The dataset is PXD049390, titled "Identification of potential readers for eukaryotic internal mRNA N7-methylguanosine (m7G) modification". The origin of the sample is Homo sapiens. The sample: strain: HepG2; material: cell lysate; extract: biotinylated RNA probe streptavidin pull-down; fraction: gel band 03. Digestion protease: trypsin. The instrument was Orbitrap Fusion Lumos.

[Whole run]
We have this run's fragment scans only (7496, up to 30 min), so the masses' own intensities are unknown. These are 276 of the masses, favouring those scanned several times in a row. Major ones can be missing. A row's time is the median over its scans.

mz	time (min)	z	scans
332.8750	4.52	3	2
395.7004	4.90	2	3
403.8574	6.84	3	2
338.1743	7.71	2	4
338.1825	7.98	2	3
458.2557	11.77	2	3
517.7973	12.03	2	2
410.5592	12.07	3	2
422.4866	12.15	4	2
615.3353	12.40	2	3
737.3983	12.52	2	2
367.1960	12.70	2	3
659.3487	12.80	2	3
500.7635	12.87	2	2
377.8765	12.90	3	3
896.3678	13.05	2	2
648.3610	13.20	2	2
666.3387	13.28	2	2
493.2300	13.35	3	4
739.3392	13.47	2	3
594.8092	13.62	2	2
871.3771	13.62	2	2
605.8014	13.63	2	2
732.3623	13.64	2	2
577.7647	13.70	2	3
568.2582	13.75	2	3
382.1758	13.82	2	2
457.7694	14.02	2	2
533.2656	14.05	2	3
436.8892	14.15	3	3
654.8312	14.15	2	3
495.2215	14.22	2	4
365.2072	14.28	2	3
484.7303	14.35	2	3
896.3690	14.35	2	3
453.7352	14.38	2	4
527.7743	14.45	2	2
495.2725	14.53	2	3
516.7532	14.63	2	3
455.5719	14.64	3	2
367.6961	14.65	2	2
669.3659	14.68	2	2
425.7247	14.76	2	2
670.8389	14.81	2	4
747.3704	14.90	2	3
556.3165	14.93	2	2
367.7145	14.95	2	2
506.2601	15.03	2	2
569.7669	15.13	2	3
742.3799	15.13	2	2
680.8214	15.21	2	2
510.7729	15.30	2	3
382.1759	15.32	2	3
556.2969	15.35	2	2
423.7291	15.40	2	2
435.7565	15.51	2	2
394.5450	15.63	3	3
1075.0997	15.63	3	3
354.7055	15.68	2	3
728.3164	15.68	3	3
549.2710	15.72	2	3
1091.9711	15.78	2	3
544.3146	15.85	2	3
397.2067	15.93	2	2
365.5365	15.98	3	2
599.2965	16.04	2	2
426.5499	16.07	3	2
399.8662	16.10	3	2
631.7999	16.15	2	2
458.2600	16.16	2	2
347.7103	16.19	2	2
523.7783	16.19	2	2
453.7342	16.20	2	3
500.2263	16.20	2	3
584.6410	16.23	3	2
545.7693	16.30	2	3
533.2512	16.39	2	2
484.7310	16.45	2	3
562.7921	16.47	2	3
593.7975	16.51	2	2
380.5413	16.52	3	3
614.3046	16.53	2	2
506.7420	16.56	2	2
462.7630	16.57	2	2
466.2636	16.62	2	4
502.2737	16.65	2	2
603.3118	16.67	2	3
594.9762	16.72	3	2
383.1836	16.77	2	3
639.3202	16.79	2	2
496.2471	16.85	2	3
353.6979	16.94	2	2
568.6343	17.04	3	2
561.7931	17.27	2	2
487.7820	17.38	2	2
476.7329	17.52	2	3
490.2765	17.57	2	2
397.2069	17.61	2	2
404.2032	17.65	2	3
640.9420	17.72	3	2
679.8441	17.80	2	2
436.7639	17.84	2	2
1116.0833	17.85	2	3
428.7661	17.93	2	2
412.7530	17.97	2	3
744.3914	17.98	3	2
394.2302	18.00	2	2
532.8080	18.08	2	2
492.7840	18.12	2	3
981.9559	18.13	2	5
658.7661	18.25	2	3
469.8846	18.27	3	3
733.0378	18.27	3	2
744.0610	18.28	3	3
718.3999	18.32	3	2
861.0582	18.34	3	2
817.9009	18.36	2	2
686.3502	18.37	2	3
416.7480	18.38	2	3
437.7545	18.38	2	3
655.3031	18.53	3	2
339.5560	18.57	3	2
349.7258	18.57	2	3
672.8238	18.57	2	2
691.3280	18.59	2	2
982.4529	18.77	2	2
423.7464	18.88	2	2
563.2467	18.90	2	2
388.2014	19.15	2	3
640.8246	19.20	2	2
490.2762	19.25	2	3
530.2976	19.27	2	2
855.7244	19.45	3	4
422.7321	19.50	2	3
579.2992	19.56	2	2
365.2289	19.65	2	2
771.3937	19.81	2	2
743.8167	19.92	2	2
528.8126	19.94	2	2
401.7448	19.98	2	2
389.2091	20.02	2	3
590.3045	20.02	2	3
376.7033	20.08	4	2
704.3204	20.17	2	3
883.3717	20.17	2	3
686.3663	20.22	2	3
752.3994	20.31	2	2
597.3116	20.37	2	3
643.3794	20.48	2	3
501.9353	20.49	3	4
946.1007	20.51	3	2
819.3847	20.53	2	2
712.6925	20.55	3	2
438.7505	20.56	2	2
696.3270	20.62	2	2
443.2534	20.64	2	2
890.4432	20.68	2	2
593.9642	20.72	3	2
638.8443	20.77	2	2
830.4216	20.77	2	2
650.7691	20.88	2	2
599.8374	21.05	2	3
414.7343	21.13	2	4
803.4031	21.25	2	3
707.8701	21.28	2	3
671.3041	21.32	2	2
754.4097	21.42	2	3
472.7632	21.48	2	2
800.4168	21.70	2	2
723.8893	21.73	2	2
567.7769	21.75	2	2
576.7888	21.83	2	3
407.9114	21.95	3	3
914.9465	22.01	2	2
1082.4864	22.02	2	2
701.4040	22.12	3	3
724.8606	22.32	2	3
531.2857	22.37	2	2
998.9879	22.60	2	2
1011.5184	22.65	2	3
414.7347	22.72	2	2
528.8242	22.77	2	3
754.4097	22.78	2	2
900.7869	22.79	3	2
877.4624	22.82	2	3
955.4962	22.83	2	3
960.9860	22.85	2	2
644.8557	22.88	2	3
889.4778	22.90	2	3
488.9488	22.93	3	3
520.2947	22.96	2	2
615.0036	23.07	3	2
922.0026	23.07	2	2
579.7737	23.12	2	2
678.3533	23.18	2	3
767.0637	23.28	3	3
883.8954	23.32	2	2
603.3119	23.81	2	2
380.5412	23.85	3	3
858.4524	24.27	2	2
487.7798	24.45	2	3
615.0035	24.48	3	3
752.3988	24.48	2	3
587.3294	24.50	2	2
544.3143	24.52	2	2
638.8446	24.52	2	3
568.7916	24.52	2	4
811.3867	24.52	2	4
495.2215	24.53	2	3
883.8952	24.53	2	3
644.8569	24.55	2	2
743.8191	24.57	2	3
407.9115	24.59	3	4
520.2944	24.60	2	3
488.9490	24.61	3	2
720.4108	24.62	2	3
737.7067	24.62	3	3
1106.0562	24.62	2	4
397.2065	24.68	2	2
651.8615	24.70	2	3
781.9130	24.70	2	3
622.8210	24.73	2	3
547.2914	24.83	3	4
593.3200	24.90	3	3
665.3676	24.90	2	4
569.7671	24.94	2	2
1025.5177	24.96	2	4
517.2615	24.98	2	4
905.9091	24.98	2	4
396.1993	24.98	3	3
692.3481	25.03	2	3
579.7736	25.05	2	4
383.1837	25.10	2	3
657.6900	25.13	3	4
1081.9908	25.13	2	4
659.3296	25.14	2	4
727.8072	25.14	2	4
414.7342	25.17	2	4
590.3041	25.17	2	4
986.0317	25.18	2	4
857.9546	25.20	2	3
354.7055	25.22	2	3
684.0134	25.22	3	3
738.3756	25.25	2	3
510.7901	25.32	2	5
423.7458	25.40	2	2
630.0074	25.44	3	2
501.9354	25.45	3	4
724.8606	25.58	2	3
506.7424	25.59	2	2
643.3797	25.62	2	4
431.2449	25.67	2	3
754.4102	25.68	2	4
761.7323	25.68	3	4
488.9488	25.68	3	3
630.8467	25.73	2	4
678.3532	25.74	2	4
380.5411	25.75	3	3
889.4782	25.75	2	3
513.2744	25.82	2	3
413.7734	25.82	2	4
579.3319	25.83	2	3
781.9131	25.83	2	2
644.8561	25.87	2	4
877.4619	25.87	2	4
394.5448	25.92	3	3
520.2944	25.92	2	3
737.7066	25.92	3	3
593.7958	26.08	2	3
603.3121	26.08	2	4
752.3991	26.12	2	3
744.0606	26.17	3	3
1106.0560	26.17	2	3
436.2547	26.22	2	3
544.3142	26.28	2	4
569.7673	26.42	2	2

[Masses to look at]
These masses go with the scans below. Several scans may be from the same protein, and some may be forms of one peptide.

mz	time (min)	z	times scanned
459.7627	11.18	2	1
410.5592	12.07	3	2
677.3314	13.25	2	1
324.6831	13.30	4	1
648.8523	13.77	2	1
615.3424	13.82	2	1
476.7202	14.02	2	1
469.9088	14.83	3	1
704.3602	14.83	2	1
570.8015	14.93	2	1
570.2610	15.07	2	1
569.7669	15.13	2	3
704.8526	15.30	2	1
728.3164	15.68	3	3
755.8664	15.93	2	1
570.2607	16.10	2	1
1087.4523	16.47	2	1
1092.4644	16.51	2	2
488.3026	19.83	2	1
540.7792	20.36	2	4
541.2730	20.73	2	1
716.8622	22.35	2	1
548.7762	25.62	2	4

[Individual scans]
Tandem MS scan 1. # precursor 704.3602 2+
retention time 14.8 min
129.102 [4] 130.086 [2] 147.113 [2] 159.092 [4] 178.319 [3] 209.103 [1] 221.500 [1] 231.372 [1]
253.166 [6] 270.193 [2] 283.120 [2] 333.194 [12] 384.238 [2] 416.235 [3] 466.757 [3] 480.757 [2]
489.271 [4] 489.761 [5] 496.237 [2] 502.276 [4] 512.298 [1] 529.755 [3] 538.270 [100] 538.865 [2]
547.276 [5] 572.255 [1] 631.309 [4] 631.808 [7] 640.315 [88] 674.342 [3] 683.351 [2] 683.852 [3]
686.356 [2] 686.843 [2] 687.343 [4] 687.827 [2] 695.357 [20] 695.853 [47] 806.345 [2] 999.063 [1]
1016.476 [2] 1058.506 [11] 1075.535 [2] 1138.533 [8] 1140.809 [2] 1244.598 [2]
Labelled peaks: y1-H2O 129.102, y1-NH3 130.086, y1 147.113, imm W 159.092, b2-NH3 253.166, b2 270.193, y2 333.194, b3 384.238, b6^2 416.235, b7^2 480.757, b4 512.298, b8-NH3^2 529.755, b8^2 538.270, b9^2 631.309, precursor-H2O^2 695.357, precursor-NH3^2 695.853, b8-NH3 1058.506, b8 1075.535, y8 1138.533, b9-NH3 1244.598
ID: IRNQYREDWK
Est. probability: 0.99
From: DNA topoisomerase 1 (TOP1, P11387)

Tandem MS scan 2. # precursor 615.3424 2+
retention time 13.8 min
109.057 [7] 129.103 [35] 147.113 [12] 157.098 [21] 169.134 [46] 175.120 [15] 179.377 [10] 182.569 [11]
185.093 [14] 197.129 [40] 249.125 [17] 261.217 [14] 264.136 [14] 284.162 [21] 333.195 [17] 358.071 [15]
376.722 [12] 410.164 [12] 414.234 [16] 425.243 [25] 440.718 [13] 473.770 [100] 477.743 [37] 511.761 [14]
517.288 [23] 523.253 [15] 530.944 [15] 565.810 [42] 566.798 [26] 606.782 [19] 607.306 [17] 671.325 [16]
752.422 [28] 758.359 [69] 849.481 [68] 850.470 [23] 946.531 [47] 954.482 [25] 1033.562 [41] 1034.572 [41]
Labelled peaks: y1-H2O 129.103, y1 147.113, int. PS-CO 157.098, a2 169.134, int. PS 185.093, b2 197.129, b3 284.162, y2 333.195, y7^2 425.243, y8^2 473.770, y9^2 517.288, y10^2 565.810, y6 752.422, y7 849.481, y8 946.531, y9 1033.562, y9 isotope 1034.572
ID: VPSPPPGHKWK
Est. probability: 0.99
From: DNA topoisomerase 1 (TOP1, P11387)

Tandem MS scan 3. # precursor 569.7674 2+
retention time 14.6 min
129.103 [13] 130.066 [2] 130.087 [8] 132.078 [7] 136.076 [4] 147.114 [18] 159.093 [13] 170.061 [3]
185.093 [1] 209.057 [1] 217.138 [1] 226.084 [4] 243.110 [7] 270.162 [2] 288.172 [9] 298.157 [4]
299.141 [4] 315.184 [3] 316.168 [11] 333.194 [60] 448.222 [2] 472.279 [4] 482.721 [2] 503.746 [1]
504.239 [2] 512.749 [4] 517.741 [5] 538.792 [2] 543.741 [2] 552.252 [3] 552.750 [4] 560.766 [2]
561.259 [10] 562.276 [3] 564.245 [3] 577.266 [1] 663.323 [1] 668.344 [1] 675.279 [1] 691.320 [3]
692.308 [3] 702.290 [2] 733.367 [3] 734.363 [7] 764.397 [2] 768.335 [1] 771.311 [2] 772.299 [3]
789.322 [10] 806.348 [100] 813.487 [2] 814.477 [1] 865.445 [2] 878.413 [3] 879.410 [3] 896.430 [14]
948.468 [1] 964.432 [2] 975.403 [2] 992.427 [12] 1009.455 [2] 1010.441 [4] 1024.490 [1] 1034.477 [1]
Relative to scan 1, the neutral mass is about 269.19 Da lighter. The peaks in common include that scan's y1 and y2. Shifted by that mass: that scan's b4 to 243.110 (b2 here), b8 to 806.348 (b6 here).
Labelled peaks: y1-H2O 129.103, y1-NH3 130.087, imm Y 136.076, y1 147.114, imm W 159.093, b2-NH3 226.084, b2 243.110, y2-H2O 315.184, y2-NH3 316.168, y2 333.194, y3 448.222, y7-H2O^2 503.746, y7-NH3^2 504.239, y7^2 512.749, precursor-H2O^2 560.766, precursor-NH3^2 561.259, b4 562.276, int. YRED 564.245, y4 577.266, a5 663.323, b5 691.320, y5 733.367, b6-NH3 789.322, b6 806.348, y6-H2O 878.413, y6-NH3 879.410, y6 896.430, a7 964.432, b7-NH3 975.403, b7 992.427, y7 1024.490
ID: NQYREDWK
Est. probability: 0.99
From: DNA topoisomerase 1 (TOP1, P11387)

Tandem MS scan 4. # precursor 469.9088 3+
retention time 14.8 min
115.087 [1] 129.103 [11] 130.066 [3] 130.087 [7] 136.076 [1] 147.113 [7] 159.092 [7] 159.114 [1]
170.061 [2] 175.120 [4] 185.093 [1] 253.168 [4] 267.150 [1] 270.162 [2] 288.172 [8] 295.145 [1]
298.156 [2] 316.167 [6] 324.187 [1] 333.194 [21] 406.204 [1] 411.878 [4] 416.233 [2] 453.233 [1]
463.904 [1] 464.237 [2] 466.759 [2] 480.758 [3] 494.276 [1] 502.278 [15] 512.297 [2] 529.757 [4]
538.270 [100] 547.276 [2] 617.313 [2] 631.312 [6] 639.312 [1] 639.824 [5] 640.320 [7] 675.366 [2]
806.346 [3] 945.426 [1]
Same neutral mass as scan 1, in a different charge state and at about the same time. Recurring here: scan 1's b4, b6^2, b7^2, b8^2, b9^2, y1 and y2.
Labelled peaks: y1-H2O 129.103, y1-NH3 130.087, imm Y 136.076, y1 147.113, imm W 159.092, b2-NH3 253.168, y2-NH3 316.167, y2 333.194, b6^2 416.233, precursor-H2O^3 463.904, precursor-NH3^3 464.237, b7^2 480.758, b4 512.297, b8-NH3^2 529.757, b8^2 538.270, b9^2 631.312, y9-NH3^2 639.312, b5 675.366
ID: IRNQYREDWK
Est. probability: 0.99
From: DNA topoisomerase 1 (TOP1, P11387)

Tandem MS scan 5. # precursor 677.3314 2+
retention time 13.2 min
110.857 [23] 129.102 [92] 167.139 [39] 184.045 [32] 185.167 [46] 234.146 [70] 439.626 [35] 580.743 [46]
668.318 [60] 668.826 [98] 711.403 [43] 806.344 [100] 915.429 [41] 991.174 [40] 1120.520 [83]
Labelled peaks: y1-H2O 129.102, y2 234.146, precursor-H2O^2 668.318, precursor-NH3^2 668.826, b6 806.344, b8 1120.520
ID: NQYREDWKSK
Est. probability: 0.60
From: DNA topoisomerase 1 (TOP1, P11387), if the peptide is right

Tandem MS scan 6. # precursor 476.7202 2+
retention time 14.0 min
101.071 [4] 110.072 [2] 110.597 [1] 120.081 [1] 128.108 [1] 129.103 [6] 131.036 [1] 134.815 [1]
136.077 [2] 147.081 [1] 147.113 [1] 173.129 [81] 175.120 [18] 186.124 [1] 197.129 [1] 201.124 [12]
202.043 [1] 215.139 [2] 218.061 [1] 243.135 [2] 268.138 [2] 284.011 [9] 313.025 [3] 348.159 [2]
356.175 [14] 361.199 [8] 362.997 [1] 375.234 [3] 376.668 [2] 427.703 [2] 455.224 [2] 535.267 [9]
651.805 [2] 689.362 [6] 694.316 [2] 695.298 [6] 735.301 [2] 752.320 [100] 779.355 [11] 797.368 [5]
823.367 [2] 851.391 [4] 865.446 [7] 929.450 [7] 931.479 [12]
Labelled peaks: a2 173.129, y1 175.120, b2 201.124, int. GC[Carbamidomethyl] 218.061, y4^2 268.138, y5^2 348.159, y3 375.234, y6^2 376.668, y4 535.267, y5 695.298, y6-NH3 735.301, y6 752.320, y7 851.391
ID: TVGC[Carbamidomethyl]C[Carbamidomethyl]SLR
Est. probability: 0.99
From: DNA topoisomerase 1 (TOP1, P11387) (or a close relative)

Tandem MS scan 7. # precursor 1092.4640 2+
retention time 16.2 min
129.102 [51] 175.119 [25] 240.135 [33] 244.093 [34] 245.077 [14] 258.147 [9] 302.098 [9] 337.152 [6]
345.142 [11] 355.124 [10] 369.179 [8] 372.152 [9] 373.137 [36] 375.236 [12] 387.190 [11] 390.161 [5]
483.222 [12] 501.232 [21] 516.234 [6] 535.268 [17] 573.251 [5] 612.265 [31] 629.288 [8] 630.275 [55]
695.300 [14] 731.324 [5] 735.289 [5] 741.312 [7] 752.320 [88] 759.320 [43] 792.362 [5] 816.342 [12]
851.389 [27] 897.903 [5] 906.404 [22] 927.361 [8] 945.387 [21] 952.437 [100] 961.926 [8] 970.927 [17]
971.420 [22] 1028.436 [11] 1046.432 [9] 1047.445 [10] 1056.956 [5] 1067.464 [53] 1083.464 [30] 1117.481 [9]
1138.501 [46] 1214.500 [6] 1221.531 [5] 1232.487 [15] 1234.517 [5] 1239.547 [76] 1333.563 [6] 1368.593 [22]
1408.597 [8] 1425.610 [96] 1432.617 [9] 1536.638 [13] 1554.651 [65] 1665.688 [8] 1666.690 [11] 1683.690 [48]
Relative to scan 6, the neutral mass is about 1231.49 Da heavier. Recurring here: scan 6's y1, y3, y4, y5, y6 and y7. Shifted by that mass: scan 6's b2 to 1432.617 (b14 here).
Labelled peaks: y1 175.119, int. EK-H2O 240.135, b3 244.093, int. N[Deamidated]E 245.077, int. EK 258.147, int. GN[Deamidated]E 302.098, a4 345.142, b4-H2O 355.124, int. EKE-H2O 369.179, b4 373.137, y3 375.236, int. EKE 387.190, b5-H2O 483.222, b5 501.232, int. EKEE 516.234, y4 535.268, b6-H2O 612.265, b6 630.275, y5 695.300, a7 731.324, y6-NH3 735.289, b7-H2O 741.312, y6 752.320, b7 759.320, b8 816.342, y7 851.389, y16^2 906.404, b9-H2O 927.361, b9 945.387, y8 952.437, y17-H2O^2 961.926, y17^2 970.927, y18^2 1028.436, b10 1046.432, y19^2 1056.956, y9 1067.464, precursor-H2O^2 1083.464, b11 1117.481, y10 1138.501, b12-H2O 1214.500, y11-H2O 1221.531, b12 1232.487, y11 1239.547, y12 1368.593, y13-NH3 1408.597, y13 1425.610, b14 1432.617, y14-H2O 1536.638, y14 1554.651, y15-H2O 1665.688, y15-NH3 1666.690, y15 1683.690
ID: AGN[Deamidated]EKEEGETADTVGC[Carbamidomethyl]C[Carbamidomethyl]SLR
Est. probability: 0.98
From: DNA topoisomerase 1 (TOP1, P11387)

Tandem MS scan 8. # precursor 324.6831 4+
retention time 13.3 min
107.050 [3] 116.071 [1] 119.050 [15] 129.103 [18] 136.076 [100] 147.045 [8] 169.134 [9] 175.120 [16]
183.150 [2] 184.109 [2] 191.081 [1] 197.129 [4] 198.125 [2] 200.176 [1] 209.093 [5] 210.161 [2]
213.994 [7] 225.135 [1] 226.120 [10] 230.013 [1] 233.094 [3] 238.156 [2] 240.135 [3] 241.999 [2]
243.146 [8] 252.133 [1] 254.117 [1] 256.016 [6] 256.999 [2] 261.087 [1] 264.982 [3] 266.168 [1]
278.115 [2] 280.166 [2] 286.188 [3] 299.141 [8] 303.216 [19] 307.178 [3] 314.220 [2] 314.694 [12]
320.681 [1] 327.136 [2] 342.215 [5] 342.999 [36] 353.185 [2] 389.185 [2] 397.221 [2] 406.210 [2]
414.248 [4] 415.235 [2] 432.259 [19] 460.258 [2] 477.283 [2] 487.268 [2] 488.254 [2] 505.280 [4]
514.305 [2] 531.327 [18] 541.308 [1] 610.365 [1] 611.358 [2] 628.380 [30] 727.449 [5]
Labelled peaks: imm Y 136.076, int. VP-CO 169.134, y1 175.120, int. VP 197.129, int. NK 243.146, y4^2 266.168, int. YN 278.115, y2-NH3 286.188, a2 299.141, y2 303.216, y5^2 314.694, b2 327.136, int. NKV 342.215, int. YNK 406.210, y3-H2O 414.248, y3-NH3 415.235, y3 432.259, b8-H2O^2 488.254, int. YNKV 505.280, y4-NH3 514.305, y4 531.327, y5-H2O 610.365, y5-NH3 611.358, y5 628.380, y6 727.449
ID: YYNKVPVEKR
Est. probability: 0.99
From: DNA topoisomerase 1 (TOP1, P11387)

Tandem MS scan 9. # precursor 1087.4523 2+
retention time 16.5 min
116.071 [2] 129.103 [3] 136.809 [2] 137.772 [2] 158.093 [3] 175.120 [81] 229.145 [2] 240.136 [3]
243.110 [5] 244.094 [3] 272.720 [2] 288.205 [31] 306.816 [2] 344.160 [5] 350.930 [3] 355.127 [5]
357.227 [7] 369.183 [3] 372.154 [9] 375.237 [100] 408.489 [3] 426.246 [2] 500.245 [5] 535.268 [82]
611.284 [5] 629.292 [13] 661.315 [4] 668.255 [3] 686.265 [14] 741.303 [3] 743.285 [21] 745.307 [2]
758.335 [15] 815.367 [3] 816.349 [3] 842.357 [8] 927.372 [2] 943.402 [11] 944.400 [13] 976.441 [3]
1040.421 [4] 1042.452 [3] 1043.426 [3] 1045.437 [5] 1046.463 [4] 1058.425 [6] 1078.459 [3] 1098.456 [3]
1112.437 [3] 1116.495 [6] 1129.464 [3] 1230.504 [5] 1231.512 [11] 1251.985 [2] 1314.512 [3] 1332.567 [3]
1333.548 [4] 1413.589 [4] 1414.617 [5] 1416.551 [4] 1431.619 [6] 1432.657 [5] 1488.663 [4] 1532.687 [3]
Against scan 7, this peptide measures about 10.02 Da lighter. Recurring here: that scan's y1, y3 and y4.
Labelled peaks: y1-NH3 158.093, y1 175.120, b3 243.110, int. NE 244.094, y2 288.205, a4 344.160, b4-NH3 355.127, y3-H2O 357.227, b4 372.154, y3 375.237, b5 500.245, y4 535.268, b6-H2O 611.284, b6 629.292, y5-H2O 668.255, y5 686.265, b7-NH3 741.303, y6 743.285, b7 758.335, b8 815.367, y7 842.357, b9-NH3 927.372, y8 943.402, b9 944.400, y9-H2O 1040.421, y19-NH3^2 1043.426, b10 1045.437, y9 1058.425, precursor-H2O^2 1078.459, y10-NH3 1112.437, b11 1116.495, y10 1129.464, y11 1230.504, b12 1231.512, b13 1332.567, b14-NH3 1414.617, b14 1431.619, b15 1488.663
ID: AGNEKEEGETADTVGC[Trioxidation]C[Carbamidomethyl]SLR
Est. probability: 0.90
From: DNA topoisomerase 1 (TOP1, P11387)

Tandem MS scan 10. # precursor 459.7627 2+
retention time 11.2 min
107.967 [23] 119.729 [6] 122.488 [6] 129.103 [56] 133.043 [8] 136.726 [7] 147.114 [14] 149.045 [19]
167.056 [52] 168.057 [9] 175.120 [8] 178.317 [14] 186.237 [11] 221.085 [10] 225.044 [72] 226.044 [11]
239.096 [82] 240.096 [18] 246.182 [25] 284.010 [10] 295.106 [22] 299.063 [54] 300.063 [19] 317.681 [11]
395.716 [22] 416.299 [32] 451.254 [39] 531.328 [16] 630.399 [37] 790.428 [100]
Labelled peaks: imm C(cam) 133.043, y1 175.120, y6^2 395.716, y3 416.299, precursor-NH3^2 451.254, y4 531.328, y5 630.399, y6 790.428
ID: KC[Carbamidomethyl]VDKIR
Est. probability: 0.99
From: DNA topoisomerase 1 (TOP1, P11387)

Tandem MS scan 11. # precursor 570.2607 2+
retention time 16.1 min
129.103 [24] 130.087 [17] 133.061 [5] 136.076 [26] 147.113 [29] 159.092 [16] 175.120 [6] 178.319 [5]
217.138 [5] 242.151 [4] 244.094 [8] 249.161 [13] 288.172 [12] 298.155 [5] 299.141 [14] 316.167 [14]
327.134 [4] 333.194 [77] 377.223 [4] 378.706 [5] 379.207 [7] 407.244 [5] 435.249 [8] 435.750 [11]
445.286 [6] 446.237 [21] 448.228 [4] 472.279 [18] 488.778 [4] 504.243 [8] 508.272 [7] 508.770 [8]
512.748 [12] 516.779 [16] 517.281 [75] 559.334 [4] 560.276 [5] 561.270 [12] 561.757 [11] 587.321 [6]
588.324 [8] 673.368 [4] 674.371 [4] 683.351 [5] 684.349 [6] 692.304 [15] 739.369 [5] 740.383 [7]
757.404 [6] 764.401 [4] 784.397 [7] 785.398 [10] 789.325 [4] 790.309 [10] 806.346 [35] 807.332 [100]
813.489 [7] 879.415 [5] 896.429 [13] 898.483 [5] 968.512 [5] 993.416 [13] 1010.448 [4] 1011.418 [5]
Relative to scan 3, the neutral mass is about 0.99 Da heavier. The peaks in common include scan 3's y1, y2, y6 and y7^2. Shifted by that mass: scan 3's b2 to 244.094, b5 to 692.304, b6 to 807.332, b7 to 993.416.
Labelled peaks: y1-H2O 129.103, y1-NH3 130.087, imm Y 136.076, y1 147.113, imm W 159.092, b2 244.094, y2-NH3 316.167, y2 333.194, y7^2 512.748, b5 692.304, b6-H2O 789.325, b6-NH3 790.309, b6 807.332, y6 896.429, b7 993.416
ID: N[Deamidated]QYREDWK
Est. probability: 0.90
Close rivals: NQ[Deamidated]YREDWK (prob. 0.05)
From: DNA topoisomerase 1 (TOP1, P11387)

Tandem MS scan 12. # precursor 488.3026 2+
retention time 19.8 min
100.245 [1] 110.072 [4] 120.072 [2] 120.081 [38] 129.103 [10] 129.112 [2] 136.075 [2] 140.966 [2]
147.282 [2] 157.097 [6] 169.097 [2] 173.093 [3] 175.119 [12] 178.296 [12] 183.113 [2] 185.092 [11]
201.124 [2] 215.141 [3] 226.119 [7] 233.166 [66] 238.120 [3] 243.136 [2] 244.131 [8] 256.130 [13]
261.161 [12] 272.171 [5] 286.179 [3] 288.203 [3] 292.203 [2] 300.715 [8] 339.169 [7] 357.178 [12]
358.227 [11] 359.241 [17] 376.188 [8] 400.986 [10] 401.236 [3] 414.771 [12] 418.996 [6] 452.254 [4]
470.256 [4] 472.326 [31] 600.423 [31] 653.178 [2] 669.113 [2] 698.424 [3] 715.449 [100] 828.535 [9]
Labelled peaks: imm F 120.081, y1 175.119, a2 233.166, b4-NH3^2 244.131, b2 261.161, y2 288.203, y5-NH3^2 292.203, y5^2 300.715, y6^2 358.227, y3 359.241, b3 376.188, y7^2 414.771, y4 472.326, y5 600.423, y6-NH3 698.424, y6 715.449, y7 828.535
ID: FIDKLALR
Est. probability: 0.99
From: DNA topoisomerase 1 (TOP1, P11387) (or a close relative)

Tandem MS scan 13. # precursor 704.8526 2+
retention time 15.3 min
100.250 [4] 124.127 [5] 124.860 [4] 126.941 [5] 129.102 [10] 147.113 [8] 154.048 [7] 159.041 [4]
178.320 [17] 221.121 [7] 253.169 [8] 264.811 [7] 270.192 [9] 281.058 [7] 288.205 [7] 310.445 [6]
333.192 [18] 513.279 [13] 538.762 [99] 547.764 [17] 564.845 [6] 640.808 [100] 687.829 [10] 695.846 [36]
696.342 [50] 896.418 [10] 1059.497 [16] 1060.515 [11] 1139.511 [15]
Compared with scan 1, the neutral mass is about 0.98 Da heavier. Recurring here: that scan's b2, y1 and y2. Shifted by that mass, divided by the ion's charge: that scan's b4 to 513.279, b8^2 to 538.762, y8 to 1139.511.
Labelled peaks: y1-H2O 129.102, y1 147.113, b2-NH3 253.169, b2 270.192, y2 333.192, b4 513.279, b8^2 538.762, precursor-H2O^2 695.846, precursor-NH3^2 696.342, y6 896.418, y8 1139.511
ID: IRNQ[Deamidated]YREDWK
Est. probability: 0.60
Close rivals: IRN[Deamidated]QYREDWK (prob. 0.05)
From: DNA topoisomerase 1 (TOP1, P11387), if the peptide is right

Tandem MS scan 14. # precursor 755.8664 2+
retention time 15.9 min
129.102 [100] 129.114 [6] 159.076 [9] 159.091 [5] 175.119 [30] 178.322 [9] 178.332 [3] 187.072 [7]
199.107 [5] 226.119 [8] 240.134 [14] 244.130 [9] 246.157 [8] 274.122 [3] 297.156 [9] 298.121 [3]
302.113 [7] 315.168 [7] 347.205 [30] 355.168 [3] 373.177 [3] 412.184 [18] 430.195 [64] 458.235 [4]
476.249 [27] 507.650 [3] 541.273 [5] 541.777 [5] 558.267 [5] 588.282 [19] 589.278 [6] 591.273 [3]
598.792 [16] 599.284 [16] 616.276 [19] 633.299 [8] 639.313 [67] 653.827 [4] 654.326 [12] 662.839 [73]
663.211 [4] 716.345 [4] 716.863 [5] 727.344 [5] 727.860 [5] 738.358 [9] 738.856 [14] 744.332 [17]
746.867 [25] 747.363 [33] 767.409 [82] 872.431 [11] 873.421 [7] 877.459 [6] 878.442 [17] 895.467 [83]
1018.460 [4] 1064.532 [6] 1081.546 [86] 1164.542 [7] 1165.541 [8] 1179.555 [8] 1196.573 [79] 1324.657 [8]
Labelled peaks: imm R 129.114, a2 159.076, imm W 159.091, y1 175.119, b2 187.072, int. KD 244.130, y2 246.157, int. DW-CO 274.122, b3-H2O 297.156, int. DW 302.113, b3 315.168, y3 347.205, b4-H2O 412.184, b4 430.195, y4-H2O 458.235, y4 476.249, y8^2 541.273, y8^2 isotope 541.777, int. KDWQ 558.267, a5 588.282, y9^2 598.792, b5 616.276, b10^2 633.299, y5 639.313, y10-H2O^2 653.827, y10-NH3^2 654.326, y10^2 662.839, b6 744.332, precursor-H2O^2 746.867, precursor-NH3^2 747.363, y6 767.409, b7 872.431, y7-H2O 877.459, y7-NH3 878.442, y7 895.467, b8-NH3 1018.460, y8 1081.546, b9 1164.542, b9 isotope 1165.541, y9-NH3 1179.555, y9 1196.573, y10 1324.657
ID: GEKDWQKYETAR
Est. probability: 0.99
From: DNA topoisomerase 1 (TOP1, P11387)

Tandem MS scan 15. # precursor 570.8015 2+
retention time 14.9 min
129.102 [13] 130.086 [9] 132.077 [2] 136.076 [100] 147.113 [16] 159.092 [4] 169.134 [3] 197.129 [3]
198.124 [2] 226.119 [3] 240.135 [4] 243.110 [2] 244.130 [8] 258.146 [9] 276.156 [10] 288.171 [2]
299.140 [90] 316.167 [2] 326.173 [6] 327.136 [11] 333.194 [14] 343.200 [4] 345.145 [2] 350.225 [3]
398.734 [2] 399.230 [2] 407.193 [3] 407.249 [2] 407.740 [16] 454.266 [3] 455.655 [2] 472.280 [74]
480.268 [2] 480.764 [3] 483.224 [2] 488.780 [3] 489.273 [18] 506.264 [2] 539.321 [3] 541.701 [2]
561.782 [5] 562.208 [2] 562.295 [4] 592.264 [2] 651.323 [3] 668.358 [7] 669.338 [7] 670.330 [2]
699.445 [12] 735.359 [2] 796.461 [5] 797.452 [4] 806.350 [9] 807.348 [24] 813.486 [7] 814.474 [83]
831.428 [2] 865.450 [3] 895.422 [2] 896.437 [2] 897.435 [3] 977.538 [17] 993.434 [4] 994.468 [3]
Labelled peaks: y1-H2O 129.102, y1-NH3 130.086, imm Y 136.076, y1 147.113, int. VP-CO 169.134, int. VP 197.129, int. N[Deamidated]K 244.130, y2-H2O 258.146, y2 276.156, a2 299.140, int. PVE 326.173, b2 327.136, int. N[Deamidated]KV 343.200, y6^2 350.225, y7-H2O^2 398.734, y7-NH3^2 399.230, int. YN[Deamidated]K 407.193, y7^2 407.740, y4-H2O 454.266, y4 472.280, y8-H2O^2 480.268, y8-NH3^2 480.764, y8^2 489.273, int. YN[Deamidated]KV 506.264, precursor-NH3^2 562.295, b5-H2O 651.323, y6 699.445, y7-H2O 796.461, y7-NH3 797.452, y7 814.474, b7 865.450, y8 977.538
ID: YYN[Deamidated]KVPVEK
Est. probability: 0.99
From: DNA topoisomerase 1 (TOP1, P11387)

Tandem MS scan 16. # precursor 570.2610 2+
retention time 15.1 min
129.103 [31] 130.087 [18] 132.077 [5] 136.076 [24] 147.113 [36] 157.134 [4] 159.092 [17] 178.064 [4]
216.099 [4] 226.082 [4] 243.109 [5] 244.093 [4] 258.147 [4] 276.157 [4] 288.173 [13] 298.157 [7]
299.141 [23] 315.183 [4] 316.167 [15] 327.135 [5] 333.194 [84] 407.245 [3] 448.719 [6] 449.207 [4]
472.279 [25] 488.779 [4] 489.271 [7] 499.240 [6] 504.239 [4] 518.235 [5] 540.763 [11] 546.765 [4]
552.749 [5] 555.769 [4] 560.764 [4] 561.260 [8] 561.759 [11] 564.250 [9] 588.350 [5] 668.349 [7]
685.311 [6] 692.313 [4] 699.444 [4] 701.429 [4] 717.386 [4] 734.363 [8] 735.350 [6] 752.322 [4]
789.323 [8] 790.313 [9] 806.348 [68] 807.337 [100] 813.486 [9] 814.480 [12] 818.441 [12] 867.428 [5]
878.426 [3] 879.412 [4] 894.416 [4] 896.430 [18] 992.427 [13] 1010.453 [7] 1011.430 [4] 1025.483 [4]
Labelled peaks: y1-H2O 129.103, y1-NH3 130.087, imm Y 136.076, y1 147.113, imm W 159.092, b2-NH3 226.082, b2 243.109, y2-H2O 315.183, y2-NH3 316.167, y2 333.194, y6^2 448.719, y7-NH3^2 504.239, precursor-H2O^2 560.764, precursor-NH3^2 561.260, precursor-NH3^2 isotope 561.759, b6-NH3 789.323, b6 806.348, y6-H2O 878.426, y6-NH3 879.412, y6 896.430, b7 992.427
ID: NQYREDWK selected as M+1
Est. probability: 0.55
Close rivals: NQ[Deamidated]YREDWK (prob. 0.25); N[Deamidated]QYREDWK (prob. 0.10)
From: DNA topoisomerase 1 (TOP1, P11387)

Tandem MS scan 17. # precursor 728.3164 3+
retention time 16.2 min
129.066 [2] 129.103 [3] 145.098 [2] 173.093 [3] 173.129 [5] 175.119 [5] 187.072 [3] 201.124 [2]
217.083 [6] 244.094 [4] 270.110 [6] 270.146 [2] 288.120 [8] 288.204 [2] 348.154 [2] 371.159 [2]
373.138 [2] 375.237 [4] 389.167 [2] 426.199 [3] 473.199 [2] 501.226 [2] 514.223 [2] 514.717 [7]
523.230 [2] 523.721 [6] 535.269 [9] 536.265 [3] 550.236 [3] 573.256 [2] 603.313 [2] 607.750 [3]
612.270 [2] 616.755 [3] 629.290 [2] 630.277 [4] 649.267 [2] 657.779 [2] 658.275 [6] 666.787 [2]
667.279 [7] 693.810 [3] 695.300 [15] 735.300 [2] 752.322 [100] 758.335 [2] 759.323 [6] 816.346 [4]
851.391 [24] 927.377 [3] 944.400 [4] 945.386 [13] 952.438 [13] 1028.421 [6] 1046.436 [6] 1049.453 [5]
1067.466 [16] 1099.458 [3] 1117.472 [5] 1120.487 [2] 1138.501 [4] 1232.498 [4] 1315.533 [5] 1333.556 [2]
Relative to scan 7, this peptide measures about 0.99 Da lighter. The peaks in common include that scan's y3, y4, y5, y6, y7, y8, y9 and y10. Shifted by that mass: that scan's b6 to 629.290, b7 to 758.335, b9 to 944.400.
Labelled peaks: b2 129.066, int. TA-CO 145.098, int. TA 173.093, int. TV-CO 173.129, y1 175.119, int. EG 187.072, int. TV 201.124, int. DT 217.083, int. NE 244.094, int. GET-H2O 270.110, int. GET 288.120, y2 288.204, y5^2 348.154, b7-NH3^2 371.159, y3 375.237, int. TADT 389.167, y7^2 426.199, b10-H2O^2 514.223, b10-NH3^2 514.717, b10^2 523.230, y4 535.269, b11-NH3^2 550.236, b12-NH3^2 607.750, b6-NH3 612.270, b6 629.290, b13-H2O^2 657.779, b13-NH3^2 658.275, b13^2 666.787, y5 695.300, y6-NH3 735.300, y6 752.322, b7 758.335, y7 851.391, b9-NH3 927.377, b9 944.400, y8 952.438, b10-NH3 1028.421, y9-H2O 1049.453, y9 1067.466, b11-NH3 1099.458, y10-H2O 1120.487, y10 1138.501, b13-NH3 1315.533
ID: AGNEKEEGETADTVGC[Carbamidomethyl]C[Carbamidomethyl]SLR
Est. probability: 0.99
From: DNA topoisomerase 1 (TOP1, P11387)

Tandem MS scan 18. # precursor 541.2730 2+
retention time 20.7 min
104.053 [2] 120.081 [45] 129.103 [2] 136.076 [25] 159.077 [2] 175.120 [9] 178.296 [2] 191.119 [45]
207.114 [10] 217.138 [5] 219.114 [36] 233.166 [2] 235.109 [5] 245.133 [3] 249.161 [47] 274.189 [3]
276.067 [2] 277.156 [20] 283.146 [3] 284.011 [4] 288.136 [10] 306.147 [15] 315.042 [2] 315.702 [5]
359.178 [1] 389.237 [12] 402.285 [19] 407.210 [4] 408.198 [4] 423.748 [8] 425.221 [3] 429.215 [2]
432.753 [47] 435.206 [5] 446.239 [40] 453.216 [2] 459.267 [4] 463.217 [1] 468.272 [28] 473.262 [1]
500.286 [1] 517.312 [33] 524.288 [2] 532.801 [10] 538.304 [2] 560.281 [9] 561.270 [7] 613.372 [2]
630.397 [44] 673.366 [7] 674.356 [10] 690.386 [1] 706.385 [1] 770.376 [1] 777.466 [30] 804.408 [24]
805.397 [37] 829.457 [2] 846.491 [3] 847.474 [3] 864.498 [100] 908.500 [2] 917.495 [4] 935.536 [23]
Labelled peaks: imm M 104.053, imm Y 136.076, y1 175.120, a2 249.161, b2 277.156, b3 408.198, y4-NH3 429.215, y4 446.239, y5 561.270, y6 674.356, y7 805.397
ID: YIMLN[Deamidated]PSSR
Est. probability: 0.90
Close rivals: YIMLNPSSR selected as M+1 (prob. 0.05)
From: DNA topoisomerase 1 (TOP1, P11387)

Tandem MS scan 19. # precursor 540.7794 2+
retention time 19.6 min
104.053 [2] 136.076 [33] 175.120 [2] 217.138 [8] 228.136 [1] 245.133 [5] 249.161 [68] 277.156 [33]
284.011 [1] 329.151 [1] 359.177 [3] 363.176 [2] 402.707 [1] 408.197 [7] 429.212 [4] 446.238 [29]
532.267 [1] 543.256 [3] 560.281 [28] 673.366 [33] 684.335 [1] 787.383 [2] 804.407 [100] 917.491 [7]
Against scan 18, the neutral mass is about 0.99 Da lighter. The peaks in common include scan 18's b2, b3, y1 and y4. Moved by the same mass: that scan's y5 to 560.281, y6 to 673.366, y7 to 804.407.
Labelled peaks: imm M 104.053, imm Y 136.076, y1 175.120, int. IM-CO 217.138, int. LN 228.136, int. IM 245.133, a2 249.161, b2 277.156, int. MLN 359.177, y7^2 402.707, b3 408.197, y4-NH3 429.212, y4 446.238, precursor-NH3^2 532.267, y5-NH3 543.256, y5 560.281, y6 673.366, y7-NH3 787.383, y7 804.407, y8 917.491
ID: YIMLNPSSR
Est. probability: 0.99
From: DNA topoisomerase 1 (TOP1, P11387)

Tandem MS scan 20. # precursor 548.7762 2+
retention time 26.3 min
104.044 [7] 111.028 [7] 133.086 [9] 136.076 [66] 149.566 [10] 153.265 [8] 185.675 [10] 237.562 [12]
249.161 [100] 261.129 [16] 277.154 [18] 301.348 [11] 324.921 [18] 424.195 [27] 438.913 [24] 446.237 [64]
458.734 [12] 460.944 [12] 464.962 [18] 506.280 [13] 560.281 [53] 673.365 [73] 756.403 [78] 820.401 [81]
Relative to scan 19, the neutral mass is about 15.99 Da heavier. The peaks in common include that scan's b2, y4, y5 and y6. Shifted by that mass: scan 19's b3 to 424.195, y7 to 820.401.
Labelled peaks: imm Y 136.076, a2 249.161, int. IM[Oxidation] 261.129, b2 277.154, b3 424.195, y4 446.237, y8-NH3^2 458.734, y5 560.281, y6 673.365, y7-CH4SO 756.403, y7 820.401
ID: YIM[Oxidation]LNPSSR
Est. probability: 0.99
From: DNA topoisomerase 1 (TOP1, P11387)

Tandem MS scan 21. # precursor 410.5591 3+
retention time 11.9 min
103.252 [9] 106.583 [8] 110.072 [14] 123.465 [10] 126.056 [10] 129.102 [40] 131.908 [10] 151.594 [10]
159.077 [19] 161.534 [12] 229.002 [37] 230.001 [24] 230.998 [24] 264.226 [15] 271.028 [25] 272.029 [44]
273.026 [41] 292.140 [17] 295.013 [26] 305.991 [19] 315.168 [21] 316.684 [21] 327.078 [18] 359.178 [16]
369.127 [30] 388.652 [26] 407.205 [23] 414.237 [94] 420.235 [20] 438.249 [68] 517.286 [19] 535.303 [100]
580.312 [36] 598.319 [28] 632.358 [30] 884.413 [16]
Labelled peaks: imm H 110.072, y1-H2O 129.102, a2 159.077, int. PGH 292.140, b3 315.168, y6^2 316.684, b4 414.237, y4-H2O 420.235, y4 438.249, y5 535.303, b6-H2O 580.312, b6 598.319, y6 632.358
ID: DAKVPSPPPGHK
Est. probability: 0.90
From: DNA topoisomerase 1 (TOP1, P11387)

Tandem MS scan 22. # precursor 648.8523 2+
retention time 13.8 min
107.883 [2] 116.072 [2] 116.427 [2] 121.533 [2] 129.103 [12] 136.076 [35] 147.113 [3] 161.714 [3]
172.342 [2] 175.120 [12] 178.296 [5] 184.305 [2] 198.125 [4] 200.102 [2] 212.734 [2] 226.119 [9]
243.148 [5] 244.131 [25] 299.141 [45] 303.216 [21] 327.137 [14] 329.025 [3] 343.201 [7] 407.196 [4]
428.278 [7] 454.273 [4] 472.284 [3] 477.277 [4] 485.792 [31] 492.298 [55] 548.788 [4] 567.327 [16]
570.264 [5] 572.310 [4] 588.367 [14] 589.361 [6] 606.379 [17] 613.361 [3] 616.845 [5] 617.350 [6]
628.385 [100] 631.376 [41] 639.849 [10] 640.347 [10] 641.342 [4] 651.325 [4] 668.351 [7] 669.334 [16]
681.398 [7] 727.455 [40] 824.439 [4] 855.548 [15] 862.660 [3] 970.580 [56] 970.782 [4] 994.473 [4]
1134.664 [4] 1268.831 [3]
Against scan 8, this peptide measures about 0.99 Da heavier. Shared peaks include scan 8's b2, y1, y2, y5 and y6.
Labelled peaks: imm Y 136.076, y1 175.120, int. N[Deamidated]K 244.131, a2 299.141, y2 303.216, b2 327.137, int. N[Deamidated]KV 343.201, int. YN[Deamidated]K 407.196, y7^2 428.278, int. PVEK 454.273, y8-NH3^2 477.277, y8^2 485.792, y9^2 567.327, b4 570.264, y5 628.385, precursor-H2O^2 639.849, precursor-NH3^2 640.347, b5-H2O 651.325, b5 669.334, y6 727.455, y7 855.548, y8 970.580
ID: YYN[Deamidated]KVPVEKR
Est. probability: 0.99
From: DNA topoisomerase 1 (TOP1, P11387)

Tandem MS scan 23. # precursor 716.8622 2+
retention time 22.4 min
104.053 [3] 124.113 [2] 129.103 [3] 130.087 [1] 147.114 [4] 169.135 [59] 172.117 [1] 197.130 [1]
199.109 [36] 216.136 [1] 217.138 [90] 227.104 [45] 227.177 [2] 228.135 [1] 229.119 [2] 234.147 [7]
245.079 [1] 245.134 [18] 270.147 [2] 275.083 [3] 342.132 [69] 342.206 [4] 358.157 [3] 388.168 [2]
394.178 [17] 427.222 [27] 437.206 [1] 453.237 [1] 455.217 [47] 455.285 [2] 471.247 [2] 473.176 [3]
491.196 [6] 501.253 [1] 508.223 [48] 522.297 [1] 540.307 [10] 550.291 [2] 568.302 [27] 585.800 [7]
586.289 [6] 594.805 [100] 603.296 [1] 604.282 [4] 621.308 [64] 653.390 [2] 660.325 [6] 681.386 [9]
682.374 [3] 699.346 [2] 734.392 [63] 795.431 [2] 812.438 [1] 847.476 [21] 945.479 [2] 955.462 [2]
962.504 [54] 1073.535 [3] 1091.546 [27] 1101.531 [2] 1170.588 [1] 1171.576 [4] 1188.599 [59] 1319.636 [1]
Labelled peaks: imm M 104.053, y1-H2O 129.103, y1-NH3 130.087, y1 147.114, int. PE-CO 199.109, y2-H2O 216.136, a2 217.138, int. PE 227.104, int. II 227.177, int. IN 228.135, int. DI 229.119, y2 234.147, int. ED 245.079, b2 245.134, int. NC[Carbamidomethyl] 275.083, int. PED 342.132, int. DII 342.206, int. INC[Carbamidomethyl] 388.168, y3 394.178, int. PEDI 455.217, int. EDII 471.247, int. MPED 473.176, y4-NH3 491.196, int. IINC[Carbamidomethyl] 501.253, y4 508.223, int. PEDII 568.302, y10-H2O^2 585.800, y10-NH3^2 586.289, y10^2 594.805, y5-H2O 603.296, y5-NH3 604.282, y5 621.308, y11^2 660.325, int. PEDIII 681.386, b6 699.346, y6 734.392, y7 847.476, y8-NH3 945.479, y8 962.504, y9-H2O 1073.535, y9 1091.546, y10-H2O 1170.588, y10-NH3 1171.576, y10 1188.599, y11 1319.636
ID: IMPEDIIINC[Carbamidomethyl]SK
Est. probability: 0.99
From: DNA topoisomerase 1 (TOP1, P11387)

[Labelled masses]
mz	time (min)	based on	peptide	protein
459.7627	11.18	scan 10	KC[Carbamidomethyl]VDKIR	TOP1
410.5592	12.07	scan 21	DAKVPSPPPGHK	TOP1
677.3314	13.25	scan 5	NQYREDWKSK (uncertain)	TOP1, if the peptide is right
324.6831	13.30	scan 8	YYNKVPVEKR	TOP1
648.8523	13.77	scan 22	YYN[Deamidated]KVPVEKR	TOP1
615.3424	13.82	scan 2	VPSPPPGHKWK	TOP1
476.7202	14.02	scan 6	TVGC[Carbamidomethyl]C[Carbamidomethyl]SLR	TOP1 (or a close relative)
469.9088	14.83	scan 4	IRNQYREDWK	TOP1
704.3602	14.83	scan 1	IRNQYREDWK	TOP1
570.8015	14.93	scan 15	YYN[Deamidated]KVPVEK	TOP1
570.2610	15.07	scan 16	NQYREDWK selected as M+1 (modification uncertain)	TOP1
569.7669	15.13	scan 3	NQYREDWK	TOP1
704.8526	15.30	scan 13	IRNQ[Deamidated]YREDWK (uncertain)	TOP1, if the peptide is right
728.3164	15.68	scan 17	AGNEKEEGETADTVGC[Carbamidomethyl]C[Carbamidomethyl]SLR	TOP1
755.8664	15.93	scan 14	GEKDWQKYETAR	TOP1
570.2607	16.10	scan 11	N[Deamidated]QYREDWK (site uncertain)	TOP1
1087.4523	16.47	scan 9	AGNEKEEGETADTVGC[Trioxidation]C[Carbamidomethyl]SLR	TOP1
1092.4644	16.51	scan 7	AGN[Deamidated]EKEEGETADTVGC[Carbamidomethyl]C[Carbamidomethyl]SLR	TOP1
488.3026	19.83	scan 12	FIDKLALR	TOP1 (or a close relative)
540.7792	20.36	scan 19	YIMLNPSSR	TOP1
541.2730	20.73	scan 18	YIMLN[Deamidated]PSSR	TOP1
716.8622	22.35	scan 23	IMPEDIIINC[Carbamidomethyl]SK	TOP1
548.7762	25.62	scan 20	YIM[Oxidation]LNPSSR	TOP1

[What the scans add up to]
- Scans 1, 2, 3, 4, 6, 7, 8, 9, 10, 11, 12, 14, 15, 16, 17, 18, 19, 20, 21, 22 and 23: 13 peptides of DNA topoisomerase 1 (TOP1, P11387). These scans cover residues 377-402, 426-434, 437-448, 452-466, 481-508 and 537-546 of its 765 residues. 2 of the peptides could also come from a close relative. Scans 5 and 13 may belong here too.